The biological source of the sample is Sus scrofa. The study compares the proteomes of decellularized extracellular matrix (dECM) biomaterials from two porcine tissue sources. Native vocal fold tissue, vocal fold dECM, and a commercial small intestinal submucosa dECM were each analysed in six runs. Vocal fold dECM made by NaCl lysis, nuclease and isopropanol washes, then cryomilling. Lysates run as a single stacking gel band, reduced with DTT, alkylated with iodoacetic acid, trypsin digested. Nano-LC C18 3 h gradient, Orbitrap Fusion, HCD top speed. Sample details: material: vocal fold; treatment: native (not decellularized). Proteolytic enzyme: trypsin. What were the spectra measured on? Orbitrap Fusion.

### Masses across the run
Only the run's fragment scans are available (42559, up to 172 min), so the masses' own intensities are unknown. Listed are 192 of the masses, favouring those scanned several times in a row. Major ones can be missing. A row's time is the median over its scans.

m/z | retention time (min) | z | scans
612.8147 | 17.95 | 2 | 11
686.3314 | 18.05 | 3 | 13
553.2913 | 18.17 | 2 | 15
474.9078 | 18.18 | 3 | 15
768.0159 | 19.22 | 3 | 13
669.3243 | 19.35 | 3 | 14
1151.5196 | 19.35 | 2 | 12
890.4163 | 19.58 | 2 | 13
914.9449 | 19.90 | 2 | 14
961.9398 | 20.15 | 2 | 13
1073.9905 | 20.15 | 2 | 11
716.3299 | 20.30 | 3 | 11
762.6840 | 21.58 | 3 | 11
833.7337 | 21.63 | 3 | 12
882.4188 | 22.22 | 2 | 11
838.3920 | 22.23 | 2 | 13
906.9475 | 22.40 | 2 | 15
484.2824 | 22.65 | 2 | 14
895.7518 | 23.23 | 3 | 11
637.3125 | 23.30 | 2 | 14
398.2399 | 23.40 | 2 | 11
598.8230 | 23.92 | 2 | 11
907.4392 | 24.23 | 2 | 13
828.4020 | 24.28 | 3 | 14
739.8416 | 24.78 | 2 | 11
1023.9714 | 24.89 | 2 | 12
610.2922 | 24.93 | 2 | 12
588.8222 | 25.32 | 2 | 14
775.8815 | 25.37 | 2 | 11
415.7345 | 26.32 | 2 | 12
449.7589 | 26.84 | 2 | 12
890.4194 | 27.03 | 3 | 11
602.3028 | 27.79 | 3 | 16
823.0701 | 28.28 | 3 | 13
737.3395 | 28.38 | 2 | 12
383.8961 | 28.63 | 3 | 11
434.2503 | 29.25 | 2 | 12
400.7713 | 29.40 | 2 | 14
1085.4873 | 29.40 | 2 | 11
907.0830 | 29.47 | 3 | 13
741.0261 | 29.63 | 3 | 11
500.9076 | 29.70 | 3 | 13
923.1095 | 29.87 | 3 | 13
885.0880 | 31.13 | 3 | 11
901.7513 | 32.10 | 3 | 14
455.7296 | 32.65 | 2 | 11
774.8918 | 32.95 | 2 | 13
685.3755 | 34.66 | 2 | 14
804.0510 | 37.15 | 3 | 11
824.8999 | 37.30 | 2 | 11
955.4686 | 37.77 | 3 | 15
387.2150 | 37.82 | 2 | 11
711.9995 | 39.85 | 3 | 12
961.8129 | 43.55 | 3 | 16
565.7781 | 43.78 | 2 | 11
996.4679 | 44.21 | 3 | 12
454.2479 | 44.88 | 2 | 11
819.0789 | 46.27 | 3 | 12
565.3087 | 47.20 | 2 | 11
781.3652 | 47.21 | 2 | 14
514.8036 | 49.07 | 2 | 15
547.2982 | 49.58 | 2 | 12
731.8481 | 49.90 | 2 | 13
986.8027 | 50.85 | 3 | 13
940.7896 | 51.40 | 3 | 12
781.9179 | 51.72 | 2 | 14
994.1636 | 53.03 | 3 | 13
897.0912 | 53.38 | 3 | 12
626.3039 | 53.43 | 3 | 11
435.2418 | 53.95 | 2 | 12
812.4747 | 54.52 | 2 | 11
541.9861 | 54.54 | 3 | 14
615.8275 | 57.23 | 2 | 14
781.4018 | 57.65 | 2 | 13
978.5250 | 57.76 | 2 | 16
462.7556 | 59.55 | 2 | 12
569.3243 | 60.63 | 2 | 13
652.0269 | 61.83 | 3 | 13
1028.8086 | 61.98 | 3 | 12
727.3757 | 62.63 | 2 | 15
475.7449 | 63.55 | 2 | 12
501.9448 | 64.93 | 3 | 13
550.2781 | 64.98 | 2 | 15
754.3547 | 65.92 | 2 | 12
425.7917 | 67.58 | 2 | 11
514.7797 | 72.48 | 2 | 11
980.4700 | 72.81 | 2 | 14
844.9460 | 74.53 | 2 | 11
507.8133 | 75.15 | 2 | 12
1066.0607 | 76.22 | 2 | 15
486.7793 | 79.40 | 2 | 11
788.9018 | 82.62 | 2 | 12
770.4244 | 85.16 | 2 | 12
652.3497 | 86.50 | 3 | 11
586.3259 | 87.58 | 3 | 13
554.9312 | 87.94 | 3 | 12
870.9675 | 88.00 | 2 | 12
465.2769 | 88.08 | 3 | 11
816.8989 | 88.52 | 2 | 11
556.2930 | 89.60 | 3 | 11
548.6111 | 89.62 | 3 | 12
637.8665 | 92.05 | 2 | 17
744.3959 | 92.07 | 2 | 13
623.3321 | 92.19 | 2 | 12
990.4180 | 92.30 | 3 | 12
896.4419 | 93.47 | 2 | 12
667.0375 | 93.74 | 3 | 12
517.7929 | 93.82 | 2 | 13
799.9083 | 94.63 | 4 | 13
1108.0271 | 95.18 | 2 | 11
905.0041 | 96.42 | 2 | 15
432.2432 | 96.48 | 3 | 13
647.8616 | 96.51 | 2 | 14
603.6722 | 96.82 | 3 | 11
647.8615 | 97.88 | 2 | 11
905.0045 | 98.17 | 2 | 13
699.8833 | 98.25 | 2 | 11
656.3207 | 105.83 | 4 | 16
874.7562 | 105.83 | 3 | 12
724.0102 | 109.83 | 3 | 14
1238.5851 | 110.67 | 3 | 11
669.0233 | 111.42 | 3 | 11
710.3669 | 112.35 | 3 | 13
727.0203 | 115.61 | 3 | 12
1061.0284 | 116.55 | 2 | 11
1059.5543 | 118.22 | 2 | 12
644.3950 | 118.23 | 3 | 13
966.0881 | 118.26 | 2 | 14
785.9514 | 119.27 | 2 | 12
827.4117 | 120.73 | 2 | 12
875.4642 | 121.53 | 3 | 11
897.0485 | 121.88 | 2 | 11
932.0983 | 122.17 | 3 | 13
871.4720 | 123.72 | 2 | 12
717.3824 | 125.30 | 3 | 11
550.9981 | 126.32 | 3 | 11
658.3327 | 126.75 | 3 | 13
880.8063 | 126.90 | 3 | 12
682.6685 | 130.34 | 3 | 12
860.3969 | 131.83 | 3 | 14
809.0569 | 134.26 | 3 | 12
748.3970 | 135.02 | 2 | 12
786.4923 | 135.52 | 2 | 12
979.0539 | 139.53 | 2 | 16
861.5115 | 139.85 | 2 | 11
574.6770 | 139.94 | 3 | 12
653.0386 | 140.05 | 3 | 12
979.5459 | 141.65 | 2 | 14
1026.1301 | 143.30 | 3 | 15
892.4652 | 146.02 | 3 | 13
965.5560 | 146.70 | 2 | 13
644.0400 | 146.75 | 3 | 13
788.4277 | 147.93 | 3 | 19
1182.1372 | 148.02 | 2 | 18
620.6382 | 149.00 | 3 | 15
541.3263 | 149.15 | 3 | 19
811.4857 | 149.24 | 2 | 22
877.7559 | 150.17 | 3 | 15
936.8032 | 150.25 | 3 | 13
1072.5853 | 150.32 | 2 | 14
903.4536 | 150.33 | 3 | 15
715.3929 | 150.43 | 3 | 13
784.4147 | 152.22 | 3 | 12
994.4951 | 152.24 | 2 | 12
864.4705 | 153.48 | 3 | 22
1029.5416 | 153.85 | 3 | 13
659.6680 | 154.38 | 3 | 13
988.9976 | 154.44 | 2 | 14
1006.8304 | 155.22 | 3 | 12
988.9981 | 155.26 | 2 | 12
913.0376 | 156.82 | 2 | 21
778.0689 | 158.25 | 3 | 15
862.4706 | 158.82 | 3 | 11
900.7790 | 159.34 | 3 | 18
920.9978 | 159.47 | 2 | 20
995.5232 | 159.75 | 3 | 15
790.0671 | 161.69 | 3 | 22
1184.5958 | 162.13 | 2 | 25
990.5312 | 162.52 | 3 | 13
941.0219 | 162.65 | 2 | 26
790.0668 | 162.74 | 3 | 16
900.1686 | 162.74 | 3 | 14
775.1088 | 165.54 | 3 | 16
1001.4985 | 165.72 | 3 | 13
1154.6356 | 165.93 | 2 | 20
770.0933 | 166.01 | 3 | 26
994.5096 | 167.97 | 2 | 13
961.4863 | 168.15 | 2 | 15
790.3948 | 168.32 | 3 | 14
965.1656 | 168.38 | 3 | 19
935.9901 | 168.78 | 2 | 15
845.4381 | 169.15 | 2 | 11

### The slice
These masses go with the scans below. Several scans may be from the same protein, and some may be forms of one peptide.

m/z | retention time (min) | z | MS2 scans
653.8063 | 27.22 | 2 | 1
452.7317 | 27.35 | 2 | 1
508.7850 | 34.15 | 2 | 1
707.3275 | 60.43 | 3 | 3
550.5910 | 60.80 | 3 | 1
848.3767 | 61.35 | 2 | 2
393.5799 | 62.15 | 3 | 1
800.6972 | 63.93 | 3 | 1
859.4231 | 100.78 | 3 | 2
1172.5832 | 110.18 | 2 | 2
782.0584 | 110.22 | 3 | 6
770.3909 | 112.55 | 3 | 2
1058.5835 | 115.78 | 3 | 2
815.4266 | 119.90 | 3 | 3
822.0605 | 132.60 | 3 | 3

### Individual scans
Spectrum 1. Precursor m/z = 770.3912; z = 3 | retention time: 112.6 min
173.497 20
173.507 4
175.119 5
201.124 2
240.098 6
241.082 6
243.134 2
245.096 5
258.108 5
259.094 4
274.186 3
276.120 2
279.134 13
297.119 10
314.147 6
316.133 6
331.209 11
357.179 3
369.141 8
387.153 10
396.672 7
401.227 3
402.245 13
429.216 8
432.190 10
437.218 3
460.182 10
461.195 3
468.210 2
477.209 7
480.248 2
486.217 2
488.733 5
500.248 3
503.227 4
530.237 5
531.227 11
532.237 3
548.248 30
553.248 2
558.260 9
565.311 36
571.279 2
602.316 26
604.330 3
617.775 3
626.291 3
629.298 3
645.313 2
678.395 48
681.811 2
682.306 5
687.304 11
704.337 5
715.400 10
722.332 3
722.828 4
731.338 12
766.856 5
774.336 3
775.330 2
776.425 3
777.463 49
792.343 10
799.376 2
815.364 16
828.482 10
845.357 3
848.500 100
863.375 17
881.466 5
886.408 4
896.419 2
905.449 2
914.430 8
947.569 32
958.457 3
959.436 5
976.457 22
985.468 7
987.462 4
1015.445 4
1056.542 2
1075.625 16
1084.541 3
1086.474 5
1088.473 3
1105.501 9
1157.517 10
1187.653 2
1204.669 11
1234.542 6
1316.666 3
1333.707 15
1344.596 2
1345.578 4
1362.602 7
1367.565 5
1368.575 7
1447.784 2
Peptide call: QGQYAPM[Oxidation]AIEEQVAVIYAGVR - high, 99%
Matched peaks:
- 175.119: y(1)
- 240.098: EQ-H2O internal
- 241.082: EE-H2O internal
- 243.134: IE internal
- 245.096: PM[Oxidation] internal
- 258.108: EQ internal
- 259.094: EE internal
- 274.186: y(2)
- 297.119: b(3)-NH3
- 314.147: b(3)
- 316.133: APM[Oxidation] internal
- 331.209: y(3)
- 357.179: EQV internal
- 369.141: EEQ-H2O internal
- 387.153: EEQ internal
- 402.245: y(4)
- 429.216: PM[Oxidation]AI internal
- 460.182: b(4)-NH3
- 477.209: b(4)
- 486.217: EEQV internal
- 530.237: b(5)-H2O
- 548.248: b(5)
- 558.260: PM[Oxidation]AIE internal
- 565.311: y(5)
- 678.395: y(6)
- 687.304: PM[Oxidation]AIEE internal
- 777.463: y(7)
- 792.343: b(7)
- 799.376: b(8)-CH4SO
- 845.357: b(8)-H2O
- 848.500: y(8)
- 863.375: b(8)
- 881.466: y(16) 2+
- 947.569: y(9)
- 959.436: b(9)-NH3
- 976.457: b(9)
- 1075.625: y(10)
- 1088.473: b(10)-NH3
- 1105.501: b(10)
- 1187.653: y(11)-NH3
- 1204.669: y(11)
- 1234.542: b(11)
- 1333.707: y(12)
- 1344.596: b(12)-H2O
- 1345.578: b(12)-NH3
- 1362.602: b(12)
Further peaks fit a co-eluting peptide: IYEGSILEADC[Carboxymethyl]DILIPAASEK, charge 3, m/z 770.05; its peaks: y(6) 602.316, y(7) 715.400, b(7) 776.425, y(8) 828.482, b(12) 1367.565

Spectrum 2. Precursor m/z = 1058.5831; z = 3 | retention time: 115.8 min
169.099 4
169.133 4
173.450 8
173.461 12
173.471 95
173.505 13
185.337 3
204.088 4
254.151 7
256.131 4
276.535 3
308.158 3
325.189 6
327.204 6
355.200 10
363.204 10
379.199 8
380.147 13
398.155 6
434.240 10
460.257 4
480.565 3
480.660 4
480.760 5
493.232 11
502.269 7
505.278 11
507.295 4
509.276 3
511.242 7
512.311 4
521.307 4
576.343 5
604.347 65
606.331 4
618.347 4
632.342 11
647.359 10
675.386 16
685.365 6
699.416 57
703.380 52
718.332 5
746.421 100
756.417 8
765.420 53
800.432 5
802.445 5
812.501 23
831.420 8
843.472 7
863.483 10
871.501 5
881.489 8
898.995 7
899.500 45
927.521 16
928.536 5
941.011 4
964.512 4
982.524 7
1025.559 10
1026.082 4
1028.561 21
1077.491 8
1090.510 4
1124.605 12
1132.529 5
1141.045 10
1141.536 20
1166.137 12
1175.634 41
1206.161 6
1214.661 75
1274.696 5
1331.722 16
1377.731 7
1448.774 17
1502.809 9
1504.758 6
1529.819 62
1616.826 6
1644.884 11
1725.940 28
Peptide call: AAPPPAAAVPPPSPGVAPVPTGVFTDIPISNIR - high, 99%
Matched peaks:
- 254.151: PGV internal
- 363.204: APPP internal
- 434.240: b(5)
- 505.278: b(6)
- 521.307: PGVAPV internal
- 647.359: b(8)
- 699.416: y(6)
- 746.421: b(9)
- 756.417: y(14)-H2O 2+
- 765.420: y(14) 2+
- 812.501: y(7)
- 843.472: b(10)
- 863.483: y(16) 2+
- 898.995: y(17) 2+
- 927.521: y(8)
- 1025.559: y(20) 2+
- 1028.561: y(9)
- 1124.605: b(13)
- 1166.137: y(23) 2+
- 1175.634: y(10)
- 1206.161: y(24)-NH3 2+
- 1214.661: y(24) 2+
- 1274.696: y(11)
- 1331.722: y(12)
- 1377.731: b(16)
- 1448.774: b(17)
- 1529.819: y(14)
- 1644.884: b(19)
- 1725.940: y(16)

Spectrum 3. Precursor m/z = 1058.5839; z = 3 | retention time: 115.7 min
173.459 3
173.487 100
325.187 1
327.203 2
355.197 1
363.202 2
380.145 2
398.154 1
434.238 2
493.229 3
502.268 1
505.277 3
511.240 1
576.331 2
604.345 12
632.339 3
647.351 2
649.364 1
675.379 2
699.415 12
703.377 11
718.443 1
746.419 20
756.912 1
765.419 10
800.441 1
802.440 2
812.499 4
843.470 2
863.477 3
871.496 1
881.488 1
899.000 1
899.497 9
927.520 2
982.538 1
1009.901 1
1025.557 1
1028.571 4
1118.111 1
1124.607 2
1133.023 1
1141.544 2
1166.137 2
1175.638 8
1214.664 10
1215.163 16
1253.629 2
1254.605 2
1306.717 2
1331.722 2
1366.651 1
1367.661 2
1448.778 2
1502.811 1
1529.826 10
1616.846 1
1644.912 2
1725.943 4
The same precursor as scan 2 and at about the same time. Recurring here: scan 2's y(14), y(14) 2+, y(16), y(16) 2+, y(17) 2+, y(20) 2+, y(23) 2+ and y(24) 2+.
Peptide call: AAPPPAAAVPPPSPGVAPVPTGVFTDIPISNIR - fairly high, 90%
Matched peaks:
- 325.187: PGVA internal
- 355.197: VPTG internal
- 363.202: APPP internal
- 434.238: b(5)
- 502.268: PTGVF internal
- 505.277: b(6)
- 647.351: b(8)
- 699.415: y(6)
- 746.419: b(9)
- 756.912: y(14)-NH3 2+
- 765.419: y(14) 2+
- 812.499: y(7)
- 843.470: b(10)
- 863.477: y(16) 2+
- 899.000: y(17) 2+
- 927.520: y(8)
- 1025.557: y(20) 2+
- 1028.571: y(9)
- 1124.607: b(13)
- 1166.137: y(23) 2+
- 1175.638: y(10)
- 1214.664: y(24) 2+
- 1215.163: y(24) 2+ isotope
- 1331.722: y(12)
- 1448.778: b(17)
- 1529.826: y(14)
- 1644.912: b(19)
- 1725.943: y(16)

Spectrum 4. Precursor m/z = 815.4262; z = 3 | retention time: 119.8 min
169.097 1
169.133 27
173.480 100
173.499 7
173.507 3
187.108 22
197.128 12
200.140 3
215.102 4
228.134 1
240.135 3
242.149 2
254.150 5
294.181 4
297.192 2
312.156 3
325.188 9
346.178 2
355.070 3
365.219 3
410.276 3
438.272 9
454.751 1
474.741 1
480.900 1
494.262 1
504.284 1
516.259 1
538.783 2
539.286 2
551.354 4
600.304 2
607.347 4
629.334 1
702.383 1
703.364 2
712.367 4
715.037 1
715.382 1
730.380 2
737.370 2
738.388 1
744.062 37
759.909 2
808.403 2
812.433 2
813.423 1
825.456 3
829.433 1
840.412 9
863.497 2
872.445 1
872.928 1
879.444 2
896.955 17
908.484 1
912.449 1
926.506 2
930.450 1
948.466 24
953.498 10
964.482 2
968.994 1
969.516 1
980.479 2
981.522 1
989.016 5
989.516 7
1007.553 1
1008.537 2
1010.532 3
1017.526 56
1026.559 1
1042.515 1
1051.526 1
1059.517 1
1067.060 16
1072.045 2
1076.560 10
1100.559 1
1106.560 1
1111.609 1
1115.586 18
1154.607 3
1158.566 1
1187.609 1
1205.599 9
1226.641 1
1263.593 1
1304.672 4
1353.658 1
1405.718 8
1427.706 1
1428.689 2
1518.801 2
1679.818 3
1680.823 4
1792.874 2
Peptide call: DVPVGAIIC[Carboxymethyl]ITVEKPEDIEAFK - high, 99%
Matched peaks:
- 169.133: VP-CO internal
- 187.108: a(2)
- 197.128: VP internal
- 215.102: b(2)
- 228.134: VGA internal
- 242.149: GAI internal
- 254.150: PVG internal
- 294.181: y(2)
- 312.156: b(3)
- 325.188: PVGA internal
- 365.219: y(3)
- 438.272: PVGAI internal
- 474.741: y(8) 2+
- 494.262: y(4)
- 538.783: y(9) 2+
- 539.286: b(6)
- 551.354: PVGAII internal
- 607.347: y(5)
- 703.364: y(12) 2+
- 744.062: y(20) 3+
- 759.909: y(13) 2+
- 840.412: y(14) 2+
- 896.955: y(15) 2+
- 930.450: y(8)-H2O
- 948.466: y(8)
- 953.498: y(16) 2+
- 989.016: y(17) 2+
- 989.516: y(17) 2+ isotope
- 1017.526: y(18) 2+
- 1067.060: y(19) 2+
- 1076.560: y(9)
- 1115.586: y(20) 2+
- 1205.599: y(10)
- 1304.672: y(11)
- 1405.718: y(12)
- 1518.801: y(13)
- 1679.818: y(14)
- 1680.823: y(14) isotope

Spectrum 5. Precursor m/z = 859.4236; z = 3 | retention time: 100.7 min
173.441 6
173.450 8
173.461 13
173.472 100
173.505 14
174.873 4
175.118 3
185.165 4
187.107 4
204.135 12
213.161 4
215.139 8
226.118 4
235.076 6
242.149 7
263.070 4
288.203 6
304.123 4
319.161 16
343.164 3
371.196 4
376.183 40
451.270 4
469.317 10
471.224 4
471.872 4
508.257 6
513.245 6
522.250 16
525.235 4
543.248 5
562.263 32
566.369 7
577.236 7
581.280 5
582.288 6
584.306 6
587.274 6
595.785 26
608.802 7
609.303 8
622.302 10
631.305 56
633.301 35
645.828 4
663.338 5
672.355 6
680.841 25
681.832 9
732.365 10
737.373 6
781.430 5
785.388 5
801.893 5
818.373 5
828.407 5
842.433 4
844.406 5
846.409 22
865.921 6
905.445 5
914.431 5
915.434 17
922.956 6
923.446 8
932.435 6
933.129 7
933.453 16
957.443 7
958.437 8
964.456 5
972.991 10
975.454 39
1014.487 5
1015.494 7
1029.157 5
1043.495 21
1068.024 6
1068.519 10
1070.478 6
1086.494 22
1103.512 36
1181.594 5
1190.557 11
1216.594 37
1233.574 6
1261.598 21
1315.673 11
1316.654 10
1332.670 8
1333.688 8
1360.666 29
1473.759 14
Peptide call: TC[Carboxymethyl]GTRPGLAQFAVLQENVAWGN[Deamidated]GK - high, 99%
Matched peaks:
- 185.165: VL-CO internal
- 187.107: y(2)-NH3
- 204.135: y(2)
- 213.161: VL internal
- 235.076: a(2)
- 242.149: LQ internal
- 263.070: b(2)
- 319.161: y(3)
- 343.164: ENV internal
- 371.196: LQE internal
- 376.183: y(4)
- 471.224: QENV internal
- 513.245: b(10)-H2O 2+
- 522.250: b(10) 2+
- 543.248: y(10)-H2O 2+
- 562.263: y(5)
- 577.236: b(5)
- 587.274: b(11)-NH3 2+
- 595.785: b(11) 2+
- 608.802: y(11) 2+
- 609.303: y(11) 2+ isotope
- 622.302: b(12)-H2O 2+
- 631.305: b(12) 2+
- 633.301: y(6)
- 680.841: b(13) 2+
- 732.365: y(7)
- 737.373: b(14) 2+
- 844.406: b(8)
- 846.409: y(8)
- 865.921: b(16) 2+
- 914.431: b(17)-NH3 2+
- 915.434: b(9)
- 922.956: b(17) 2+
- 957.443: y(9)-H2O
- 958.437: y(9)-NH3
- 975.454: y(9)
- 1015.494: a(10)
- 1043.495: b(10)
- 1086.494: y(10)-NH3
- 1103.512: y(10)
- 1190.557: b(11)
- 1216.594: y(11)
- 1261.598: b(12)
- 1315.673: y(12)
- 1332.670: a(13)
- 1360.666: b(13)
- 1473.759: b(14)

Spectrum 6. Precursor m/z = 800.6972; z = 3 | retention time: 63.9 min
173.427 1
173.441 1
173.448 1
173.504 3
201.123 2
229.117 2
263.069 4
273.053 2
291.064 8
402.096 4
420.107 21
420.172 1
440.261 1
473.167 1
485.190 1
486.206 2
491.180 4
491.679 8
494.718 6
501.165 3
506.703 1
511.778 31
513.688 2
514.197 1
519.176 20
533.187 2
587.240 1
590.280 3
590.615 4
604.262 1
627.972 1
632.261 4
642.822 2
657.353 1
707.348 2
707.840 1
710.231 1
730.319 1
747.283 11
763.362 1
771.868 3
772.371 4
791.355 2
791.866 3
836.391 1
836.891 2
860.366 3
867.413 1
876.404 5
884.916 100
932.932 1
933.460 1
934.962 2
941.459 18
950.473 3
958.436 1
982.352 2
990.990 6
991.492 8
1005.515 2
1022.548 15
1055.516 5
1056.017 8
Peptide call: C[Carboxymethyl]EEVIPEEEFDPQNSRPAPR - high, 99%
Matched peaks:
- 201.123: EV-CO internal
- 229.117: EV internal
- 263.069: a(2)
- 273.053: b(2)-H2O
- 291.064: b(2)
- 402.096: b(3)-H2O
- 420.107: b(3)
- 440.261: y(4)
- 485.190: PEEE internal
- 491.180: a(4)
- 501.165: b(4)-H2O
- 511.778: y(9) 2+
- 519.176: b(4)
- 604.262: a(5)
- 632.261: b(5)
- 642.822: y(11) 2+
- 707.348: y(12) 2+
- 747.283: PEEEFD internal
- 763.362: y(13)-NH3 2+
- 771.868: y(13) 2+
- 772.371: y(13) 2+ isotope
- 836.391: y(14) 2+
- 836.891: y(14) 2+ isotope
- 876.404: y(15)-NH3 2+
- 884.916: y(15) 2+
- 941.459: y(16) 2+
- 990.990: y(17) 2+
- 991.492: y(17) 2+ isotope
- 1005.515: y(9)-NH3
- 1022.548: y(9)
- 1055.516: y(18) 2+
- 1056.017: y(18) 2+ isotope

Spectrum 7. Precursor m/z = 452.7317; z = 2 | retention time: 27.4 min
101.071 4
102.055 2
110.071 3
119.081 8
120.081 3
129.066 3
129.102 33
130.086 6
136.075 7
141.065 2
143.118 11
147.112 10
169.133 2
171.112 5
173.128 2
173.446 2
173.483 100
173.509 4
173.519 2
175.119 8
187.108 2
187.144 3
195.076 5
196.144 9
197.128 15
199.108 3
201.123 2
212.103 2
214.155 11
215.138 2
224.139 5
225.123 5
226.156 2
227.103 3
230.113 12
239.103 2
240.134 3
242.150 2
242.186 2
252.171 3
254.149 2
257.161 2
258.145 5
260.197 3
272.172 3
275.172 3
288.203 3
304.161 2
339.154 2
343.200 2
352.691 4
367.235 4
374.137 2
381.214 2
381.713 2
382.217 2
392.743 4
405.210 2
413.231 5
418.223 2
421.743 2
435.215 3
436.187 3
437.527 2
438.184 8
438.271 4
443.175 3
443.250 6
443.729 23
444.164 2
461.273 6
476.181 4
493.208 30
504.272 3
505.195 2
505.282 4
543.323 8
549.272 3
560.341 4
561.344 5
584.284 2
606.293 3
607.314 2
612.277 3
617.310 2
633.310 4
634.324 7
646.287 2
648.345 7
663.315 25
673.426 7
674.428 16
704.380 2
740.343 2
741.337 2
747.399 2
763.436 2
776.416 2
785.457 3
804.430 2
Peptide call: QLGLGC[Carboxymethyl]QK - high, 99%
Matched peaks:
- 101.071: a(1)
- 129.102: y(1)-H2O
- 130.086: y(1)-NH3
- 147.112: y(1)
- 214.155: a(2)
- 224.139: b(2)-H2O
- 225.123: b(2)-NH3
- 242.150: b(2)
- 257.161: y(2)-H2O
- 258.145: y(2)-NH3
- 275.172: y(2)
- 436.187: y(3)
- 443.729: precursor-H2O 2+
- 476.181: y(4)-NH3
- 493.208: y(4)
- 606.293: y(5)
- 612.277: b(6)-H2O
- 646.287: y(6)-NH3
- 663.315: y(6)
- 740.343: b(7)-H2O
Further peaks fit a co-eluting peptide: TQLVSNLK, charge 2, m/z 451.77; its peaks: b(2) 230.113, y(2) 260.197, b(3) 343.200, y(4) 461.273, y(5) 560.341, y(6) 673.426

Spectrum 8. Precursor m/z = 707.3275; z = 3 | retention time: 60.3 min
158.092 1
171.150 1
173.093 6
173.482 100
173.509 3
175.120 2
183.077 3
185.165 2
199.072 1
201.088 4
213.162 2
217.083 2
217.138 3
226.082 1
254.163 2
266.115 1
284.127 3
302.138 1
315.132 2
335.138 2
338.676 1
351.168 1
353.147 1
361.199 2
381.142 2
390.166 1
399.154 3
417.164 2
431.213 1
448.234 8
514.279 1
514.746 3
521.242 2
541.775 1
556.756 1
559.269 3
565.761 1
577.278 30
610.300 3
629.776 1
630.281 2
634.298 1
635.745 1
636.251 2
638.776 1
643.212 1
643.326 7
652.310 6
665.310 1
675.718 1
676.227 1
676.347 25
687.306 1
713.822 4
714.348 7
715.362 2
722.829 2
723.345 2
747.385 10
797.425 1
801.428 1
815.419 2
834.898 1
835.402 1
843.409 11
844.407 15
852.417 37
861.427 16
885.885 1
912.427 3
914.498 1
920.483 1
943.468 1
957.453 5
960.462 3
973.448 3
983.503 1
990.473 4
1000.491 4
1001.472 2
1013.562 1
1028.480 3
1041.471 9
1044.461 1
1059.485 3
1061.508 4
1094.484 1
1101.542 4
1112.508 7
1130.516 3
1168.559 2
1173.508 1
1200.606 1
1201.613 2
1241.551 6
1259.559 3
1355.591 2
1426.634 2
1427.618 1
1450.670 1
Peptide call: EATDPRPYEAENAVESWR - high, 99%
Matched peaks:
- 158.092: y(1)-NH3
- 173.093: a(2)
- 175.120: y(1)
- 183.077: b(2)-H2O
- 199.072: TD-H2O internal
- 201.088: b(2)
- 217.083: TD internal
- 254.163: PR internal
- 284.127: b(3)-H2O
- 302.138: b(3)
- 315.132: AEN internal
- 338.676: y(5) 2+
- 361.199: y(2)
- 390.166: PYE internal
- 399.154: b(4)-H2O
- 417.164: b(4)
- 431.213: y(7) 2+
- 448.234: y(3)
- 514.279: PRPY internal
- 521.242: b(9)-H2O 2+
- 556.756: b(10)-H2O 2+
- 559.269: y(4)-H2O
- 565.761: b(10) 2+
- 577.278: y(4)
- 630.281: b(11) 2+
- 643.326: PRPYE internal
- 652.310: b(6)-H2O
- 676.347: y(5)
- 687.306: b(12) 2+
- 713.822: b(13)-H2O 2+
- 722.829: b(13) 2+
- 747.385: y(6)
- 843.409: y(7)-H2O
- 844.407: y(7)-NH3
- 852.417: y(14) 2+
- 861.427: y(7)
- 912.427: b(8)-H2O
- 960.462: y(16) 2+
- 973.448: b(17) 2+
- 990.473: y(8)
- 1041.471: b(9)-H2O
- 1059.485: b(9)
- 1061.508: y(9)
- 1112.508: b(10)-H2O
- 1130.516: b(10)
- 1173.508: y(10)-NH3
- 1241.551: b(11)-H2O
- 1259.559: b(11)
- 1355.591: b(12)-H2O
- 1426.634: b(13)-H2O
- 1427.618: b(13)-NH3
- 1450.670: y(12)

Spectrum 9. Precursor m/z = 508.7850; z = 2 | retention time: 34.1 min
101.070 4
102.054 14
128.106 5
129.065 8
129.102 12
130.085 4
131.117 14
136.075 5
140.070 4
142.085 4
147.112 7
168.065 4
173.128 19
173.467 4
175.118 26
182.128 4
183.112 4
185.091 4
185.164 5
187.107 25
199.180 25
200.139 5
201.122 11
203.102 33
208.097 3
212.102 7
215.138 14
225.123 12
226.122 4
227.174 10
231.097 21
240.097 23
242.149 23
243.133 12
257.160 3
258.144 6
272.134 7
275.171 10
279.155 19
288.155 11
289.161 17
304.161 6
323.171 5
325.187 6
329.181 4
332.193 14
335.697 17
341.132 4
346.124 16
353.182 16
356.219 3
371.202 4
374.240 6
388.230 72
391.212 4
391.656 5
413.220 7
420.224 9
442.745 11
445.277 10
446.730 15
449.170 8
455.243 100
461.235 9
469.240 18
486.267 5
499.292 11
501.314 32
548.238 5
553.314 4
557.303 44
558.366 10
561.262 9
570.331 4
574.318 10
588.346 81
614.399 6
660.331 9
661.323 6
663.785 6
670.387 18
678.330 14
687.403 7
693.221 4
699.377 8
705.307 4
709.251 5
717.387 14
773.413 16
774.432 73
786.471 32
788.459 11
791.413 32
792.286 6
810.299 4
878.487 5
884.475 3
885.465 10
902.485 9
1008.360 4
Peptide call: TEDIIAVQK - fairly high, 90%
Matched peaks:
- 101.070: imm. Q
- 102.054: imm. E
- 129.102: y(1)-H2O
- 130.085: y(1)-NH3
- 147.112: y(1)
- 203.102: a(2)
- 231.097: b(2)
- 257.160: y(2)-H2O
- 258.144: y(2)-NH3
- 275.171: y(2)
- 346.124: b(3)
- 374.240: y(3)
- 445.277: y(4)
- 558.366: y(5)
- 786.471: y(7)

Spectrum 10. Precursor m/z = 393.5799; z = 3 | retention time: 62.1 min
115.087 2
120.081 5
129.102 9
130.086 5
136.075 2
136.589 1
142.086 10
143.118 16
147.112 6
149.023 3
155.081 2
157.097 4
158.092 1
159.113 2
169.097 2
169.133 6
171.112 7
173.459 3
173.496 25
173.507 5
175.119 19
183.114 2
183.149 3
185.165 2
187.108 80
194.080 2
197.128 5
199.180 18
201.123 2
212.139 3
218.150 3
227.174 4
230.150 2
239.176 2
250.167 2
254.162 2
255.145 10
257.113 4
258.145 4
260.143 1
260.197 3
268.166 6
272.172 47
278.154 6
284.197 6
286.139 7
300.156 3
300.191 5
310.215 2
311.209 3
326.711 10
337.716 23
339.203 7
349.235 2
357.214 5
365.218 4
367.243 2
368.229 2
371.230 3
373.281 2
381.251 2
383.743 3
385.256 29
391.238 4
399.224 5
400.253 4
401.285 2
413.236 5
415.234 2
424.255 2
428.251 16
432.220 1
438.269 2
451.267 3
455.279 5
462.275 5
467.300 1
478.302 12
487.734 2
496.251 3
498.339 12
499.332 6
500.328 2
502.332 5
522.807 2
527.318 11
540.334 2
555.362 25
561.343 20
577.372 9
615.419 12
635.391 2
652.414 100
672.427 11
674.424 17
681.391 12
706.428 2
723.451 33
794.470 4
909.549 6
Peptide call: VGLK[Carboxymethyl]APGIIPR - medium, 75%; alternatively another sequence or form - very low, 25%
Matched peaks:
- 129.102: a(2)
- 136.589: y(2) 2+
- 143.118: GL-CO internal
- 155.081: PG internal
- 157.097: b(2)
- 158.092: y(1)-NH3
- 169.097: AP internal
- 171.112: GL internal
- 175.119: y(1)
- 199.180: II-CO internal
- 227.174: II internal
- 230.150: K[Carboxymethyl]A-CO internal
- 254.162: y(2)-H2O
- 255.145: y(2)-NH3
- 258.145: K[Carboxymethyl]A internal
- 268.166: PGI internal
- 272.172: y(2)
- 284.197: GII internal
- 300.191: LK[Carboxymethyl] internal
- 326.711: y(6) 2+
- 339.203: APGI internal
- 357.214: GLK[Carboxymethyl] internal
- 367.243: y(3)-H2O
- 368.229: y(3)-NH3
- 371.230: LK[Carboxymethyl]A internal
- 381.251: PGII internal
- 385.256: y(3)
- 428.251: GLK[Carboxymethyl]A internal
- 438.269: b(4)-H2O
- 455.279: y(8) 2+
- 478.302: PGIIP internal
- 498.339: y(4)
- 527.318: b(5)
- 540.334: y(10) 2+
- 555.362: y(5)
- 635.391: y(6)-NH3
- 652.414: y(6)
- 681.391: b(7)
- 706.428: y(7)-NH3
- 723.451: y(7)
- 794.470: b(8)
- 909.549: y(8)

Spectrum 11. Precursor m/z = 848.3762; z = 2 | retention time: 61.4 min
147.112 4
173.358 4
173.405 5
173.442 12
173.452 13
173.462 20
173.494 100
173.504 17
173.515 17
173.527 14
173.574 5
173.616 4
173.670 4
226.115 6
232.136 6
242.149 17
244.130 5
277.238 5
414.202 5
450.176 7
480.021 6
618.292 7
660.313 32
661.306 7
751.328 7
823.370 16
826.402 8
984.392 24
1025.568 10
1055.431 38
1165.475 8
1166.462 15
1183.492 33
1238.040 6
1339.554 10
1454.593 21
Peptide call: LQDGVQAC[Carboxymethyl]YPIGC[Carboxymethyl]GR - high, 99%
Matched peaks:
- 232.136: y(2)
- 242.149: b(2)
- 414.202: b(4)
- 450.176: y(4)
- 660.313: y(6)
- 823.370: y(7)
- 984.392: y(8)
- 1055.431: y(9)
- 1166.462: y(10)-NH3
- 1183.492: y(10)
- 1339.554: y(12)
- 1454.593: y(13)

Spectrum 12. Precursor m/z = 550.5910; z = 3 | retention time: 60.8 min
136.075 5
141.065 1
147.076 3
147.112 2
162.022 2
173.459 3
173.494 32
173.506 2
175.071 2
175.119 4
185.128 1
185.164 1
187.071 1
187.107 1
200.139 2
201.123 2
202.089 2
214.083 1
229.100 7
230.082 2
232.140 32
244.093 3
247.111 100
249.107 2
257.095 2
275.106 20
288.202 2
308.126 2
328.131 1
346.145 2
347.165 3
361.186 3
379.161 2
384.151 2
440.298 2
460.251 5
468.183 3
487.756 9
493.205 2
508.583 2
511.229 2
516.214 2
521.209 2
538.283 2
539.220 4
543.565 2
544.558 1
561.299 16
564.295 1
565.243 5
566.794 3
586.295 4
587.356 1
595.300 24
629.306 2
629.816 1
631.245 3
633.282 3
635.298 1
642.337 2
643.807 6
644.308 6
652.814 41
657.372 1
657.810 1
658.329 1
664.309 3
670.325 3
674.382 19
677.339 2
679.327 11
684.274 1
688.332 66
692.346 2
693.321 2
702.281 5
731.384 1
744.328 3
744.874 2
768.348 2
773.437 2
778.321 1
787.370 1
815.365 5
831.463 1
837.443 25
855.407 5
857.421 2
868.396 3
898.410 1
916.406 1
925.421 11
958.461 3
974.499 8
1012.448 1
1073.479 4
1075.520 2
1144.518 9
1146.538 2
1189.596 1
Peptide call: C[Carboxymethyl]LAN[Deamidated]GGTHYITLDGR - high, 99%
Matched peaks:
- 136.075: imm. Y
- 175.119: y(1)
- 185.128: LA internal
- 187.071: AN[Deamidated] internal
- 232.140: y(2)
- 244.093: AN[Deamidated]G internal
- 247.111: a(2)
- 257.095: b(2)-H2O
- 275.106: b(2)
- 328.131: b(3)-H2O
- 346.145: b(3)
- 347.165: y(3)
- 460.251: y(4)
- 487.756: y(8) 2+
- 538.283: y(9) 2+
- 561.299: y(5)
- 566.794: y(10) 2+
- 586.295: y(11)-H2O 2+
- 595.300: y(11) 2+
- 643.807: y(12)-H2O 2+
- 644.308: y(12)-H2O 2+ isotope
- 652.814: y(12) 2+
- 674.382: y(6)
- 679.327: y(13)-H2O 2+
- 688.332: y(13) 2+
- 744.874: y(14) 2+
- 837.443: y(7)
- 974.499: y(8)
- 1189.596: y(11)

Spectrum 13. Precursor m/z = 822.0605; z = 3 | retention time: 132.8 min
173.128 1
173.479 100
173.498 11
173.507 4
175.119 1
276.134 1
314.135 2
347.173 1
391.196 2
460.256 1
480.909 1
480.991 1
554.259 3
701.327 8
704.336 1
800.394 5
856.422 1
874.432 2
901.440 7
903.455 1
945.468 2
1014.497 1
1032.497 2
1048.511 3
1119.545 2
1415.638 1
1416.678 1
Peptide call: AGFALDEGLASPTDAFTVFYSER - high, 99%
Matched peaks:
- 175.119: y(1)
- 276.134: b(3)
- 314.135: PTD internal
- 347.173: b(4)
- 391.196: y(3)
- 460.256: b(5)
- 554.259: y(4)
- 701.327: y(5)
- 704.336: b(7)
- 800.394: y(6)
- 856.422: b(9)-H2O
- 874.432: b(9)
- 901.440: y(7)
- 945.468: b(10)
- 1014.497: b(11)-H2O
- 1032.497: b(11)
- 1048.511: y(8)
- 1119.545: y(9)
- 1415.638: y(12)-NH3
- 1416.678: b(15)

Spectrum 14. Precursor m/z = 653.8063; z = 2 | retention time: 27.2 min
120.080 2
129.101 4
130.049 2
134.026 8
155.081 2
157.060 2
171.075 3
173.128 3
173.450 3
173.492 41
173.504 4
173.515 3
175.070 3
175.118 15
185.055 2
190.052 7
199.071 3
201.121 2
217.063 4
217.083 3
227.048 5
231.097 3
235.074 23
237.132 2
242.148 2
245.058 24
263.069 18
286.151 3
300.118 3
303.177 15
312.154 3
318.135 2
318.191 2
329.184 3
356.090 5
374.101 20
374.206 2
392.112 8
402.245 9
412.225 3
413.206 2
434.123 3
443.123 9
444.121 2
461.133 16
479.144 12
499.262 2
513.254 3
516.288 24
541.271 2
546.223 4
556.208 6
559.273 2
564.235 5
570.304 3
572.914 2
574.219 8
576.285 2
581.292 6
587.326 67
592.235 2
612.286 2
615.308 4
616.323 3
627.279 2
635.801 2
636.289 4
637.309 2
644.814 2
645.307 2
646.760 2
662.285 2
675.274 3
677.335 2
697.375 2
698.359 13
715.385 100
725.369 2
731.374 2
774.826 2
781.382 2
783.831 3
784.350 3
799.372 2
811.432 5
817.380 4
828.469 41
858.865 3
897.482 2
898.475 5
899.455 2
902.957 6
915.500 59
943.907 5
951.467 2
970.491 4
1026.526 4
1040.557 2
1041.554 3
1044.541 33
Peptide call: C[Carboxymethyl]TESLQANVQR - high, 99%
Matched peaks:
- 134.026: a(1)
- 175.118: y(1)
- 199.071: ES-H2O internal
- 217.083: ES internal
- 231.097: TE internal
- 235.074: a(2)
- 242.148: LQ internal
- 245.058: b(2)-H2O
- 263.069: b(2)
- 286.151: y(2)-NH3
- 303.177: y(2)
- 329.184: SLQ internal
- 374.101: b(3)-H2O
- 392.112: b(3)
- 402.245: y(3)
- 461.133: b(4)-H2O
- 479.144: b(4)
- 499.262: y(4)-NH3
- 516.288: y(4)
- 570.304: y(5)-NH3
- 574.219: b(5)-H2O
- 587.326: y(5)
- 698.359: y(6)-NH3
- 715.385: y(6)
- 828.469: y(7)
- 897.482: y(8)-H2O
- 898.475: y(8)-NH3
- 915.500: y(8)
- 1026.526: y(9)-H2O
- 1044.541: y(9)

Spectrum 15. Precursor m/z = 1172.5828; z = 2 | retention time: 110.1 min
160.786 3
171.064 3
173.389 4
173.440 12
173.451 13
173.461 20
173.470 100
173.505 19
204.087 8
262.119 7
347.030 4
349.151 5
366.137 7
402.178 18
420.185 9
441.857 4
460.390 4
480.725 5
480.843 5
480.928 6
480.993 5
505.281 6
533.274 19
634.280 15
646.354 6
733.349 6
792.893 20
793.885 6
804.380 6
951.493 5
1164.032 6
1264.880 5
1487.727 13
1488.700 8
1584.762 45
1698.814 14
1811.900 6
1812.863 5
Peptide call: NFSAIINPPQAC[Carboxymethyl]ILAVGASEDR - fairly high, 90%
Matched peaks:
- 262.119: b(2)
- 349.151: b(3)
- 402.178: b(4)-H2O
- 420.185: b(4)
- 505.281: a(5)
- 533.274: b(5)
- 634.280: y(6)
- 646.354: b(6)
- 733.349: y(7)
- 792.893: y(15) 2+
- 804.380: y(8)
- 1487.727: y(14)
- 1584.762: y(15)
- 1698.814: y(16)
- 1811.900: y(17)

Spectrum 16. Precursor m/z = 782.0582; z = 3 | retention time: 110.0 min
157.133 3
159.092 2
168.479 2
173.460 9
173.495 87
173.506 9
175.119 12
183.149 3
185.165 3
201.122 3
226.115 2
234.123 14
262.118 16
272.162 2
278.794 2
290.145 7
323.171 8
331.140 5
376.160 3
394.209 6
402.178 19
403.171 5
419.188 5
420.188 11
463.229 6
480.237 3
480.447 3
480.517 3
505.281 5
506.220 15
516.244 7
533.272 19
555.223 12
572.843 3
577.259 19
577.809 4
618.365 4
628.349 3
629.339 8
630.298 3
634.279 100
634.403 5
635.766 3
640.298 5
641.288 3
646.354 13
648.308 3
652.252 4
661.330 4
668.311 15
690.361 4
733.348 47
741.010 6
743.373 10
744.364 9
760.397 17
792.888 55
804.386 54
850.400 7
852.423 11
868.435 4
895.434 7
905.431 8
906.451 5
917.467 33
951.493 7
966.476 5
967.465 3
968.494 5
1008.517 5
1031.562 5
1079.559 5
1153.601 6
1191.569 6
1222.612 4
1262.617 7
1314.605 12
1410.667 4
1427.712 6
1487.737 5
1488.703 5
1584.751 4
The same neutral mass as scan 15, at another charge and at about the same time. Recurring here: that scan's b(2), b(4), b(5), b(6), y(6), y(7), y(8) and y(15) 2+.
Peptide call: NFSAIINPPQAC[Carboxymethyl]ILAVGASEDR - high, 99%
Matched peaks:
- 175.119: y(1)
- 234.123: a(2)
- 262.118: b(2)
- 272.162: SAI internal
- 290.145: y(2)
- 323.171: PPQ internal
- 331.140: b(3)-H2O
- 394.209: PPQA internal
- 402.178: b(4)-H2O
- 419.188: y(3)
- 420.188: b(4)
- 505.281: a(5)
- 506.220: y(4)
- 516.244: b(5)-NH3
- 533.272: b(5)
- 555.223: PPQAC[Carboxymethyl] internal
- 577.259: y(5)
- 618.365: a(6)
- 628.349: b(6)-H2O
- 634.279: y(6)
- 646.354: b(6)
- 668.311: PPQAC[Carboxymethyl]I internal
- 733.348: y(7)
- 743.373: b(7)-NH3
- 744.364: y(14) 2+
- 760.397: b(7)
- 792.888: y(15) 2+
- 804.386: y(8)
- 906.451: y(17) 2+
- 917.467: y(9)
- 1153.601: b(11)
- 1191.569: y(11)
- 1262.617: y(12)
- 1314.605: b(12)
- 1410.667: b(13)-NH3
- 1427.712: b(13)

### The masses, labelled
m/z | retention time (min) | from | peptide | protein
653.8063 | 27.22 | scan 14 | C[Carboxymethyl]TESLQANVQR | 60S ribosomal protein L13 (A0A8D0RLQ4)
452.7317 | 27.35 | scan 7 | QLGLGC[Carboxymethyl]QK | ACY1
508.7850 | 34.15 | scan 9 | TEDIIAVQK | Neprilysin (A0A8D2ADQ3)
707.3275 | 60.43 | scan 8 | EATDPRPYEAENAVESWR | CAPZA2
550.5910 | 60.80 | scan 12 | C[Carboxymethyl]LAN[Deamidated]GGTHYITLDGR | FCGBP
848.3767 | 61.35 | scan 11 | LQDGVQAC[Carboxymethyl]YPIGC[Carboxymethyl]GR | FCGBP
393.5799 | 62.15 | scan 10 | VGLK[Carboxymethyl]APGIIPR (uncertain) | ATP5F1A, if the peptide is right
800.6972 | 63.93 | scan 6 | C[Carboxymethyl]EEVIPEEEFDPQNSRPAPR | LTBP2
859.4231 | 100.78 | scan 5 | TC[Carboxymethyl]GTRPGLAQFAVLQENVAWGN[Deamidated]GK | FCGBP
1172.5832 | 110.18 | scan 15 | NFSAIINPPQAC[Carboxymethyl]ILAVGASEDR | DLAT
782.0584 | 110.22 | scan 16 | NFSAIINPPQAC[Carboxymethyl]ILAVGASEDR | DLAT
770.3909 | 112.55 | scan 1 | QGQYAPM[Oxidation]AIEEQVAVIYAGVR | ATP5F1A
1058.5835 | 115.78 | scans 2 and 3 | AAPPPAAAVPPPSPGVAPVPTGVFTDIPISNIR | DLAT
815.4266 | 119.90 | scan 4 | DVPVGAIIC[Carboxymethyl]ITVEKPEDIEAFK | DLAT
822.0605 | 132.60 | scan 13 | AGFALDEGLASPTDAFTVFYSER | ACY1

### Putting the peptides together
- Scans 2, 3, 4, 15 and 16: 3 peptides of Acetyltransferase component of pyruvate dehydrogenase complex (DLAT, A0A5G2R3I6). These scans cover residues 156-177, 417-449 and 595-616 of its 667 residues.
- Scans 5, 11 and 12: 3 peptides of Fc gamma binding protein (FCGBP, A0A8D1ZJ65). These scans cover residues 838-861 and 1995-2024 of its 2559 residues.
- Scans 7 and 13: 2 peptides of Aminoacylase-1 (ACY1, P37111). These scans cover residues 44-51 and 169-191 of its 407 residues.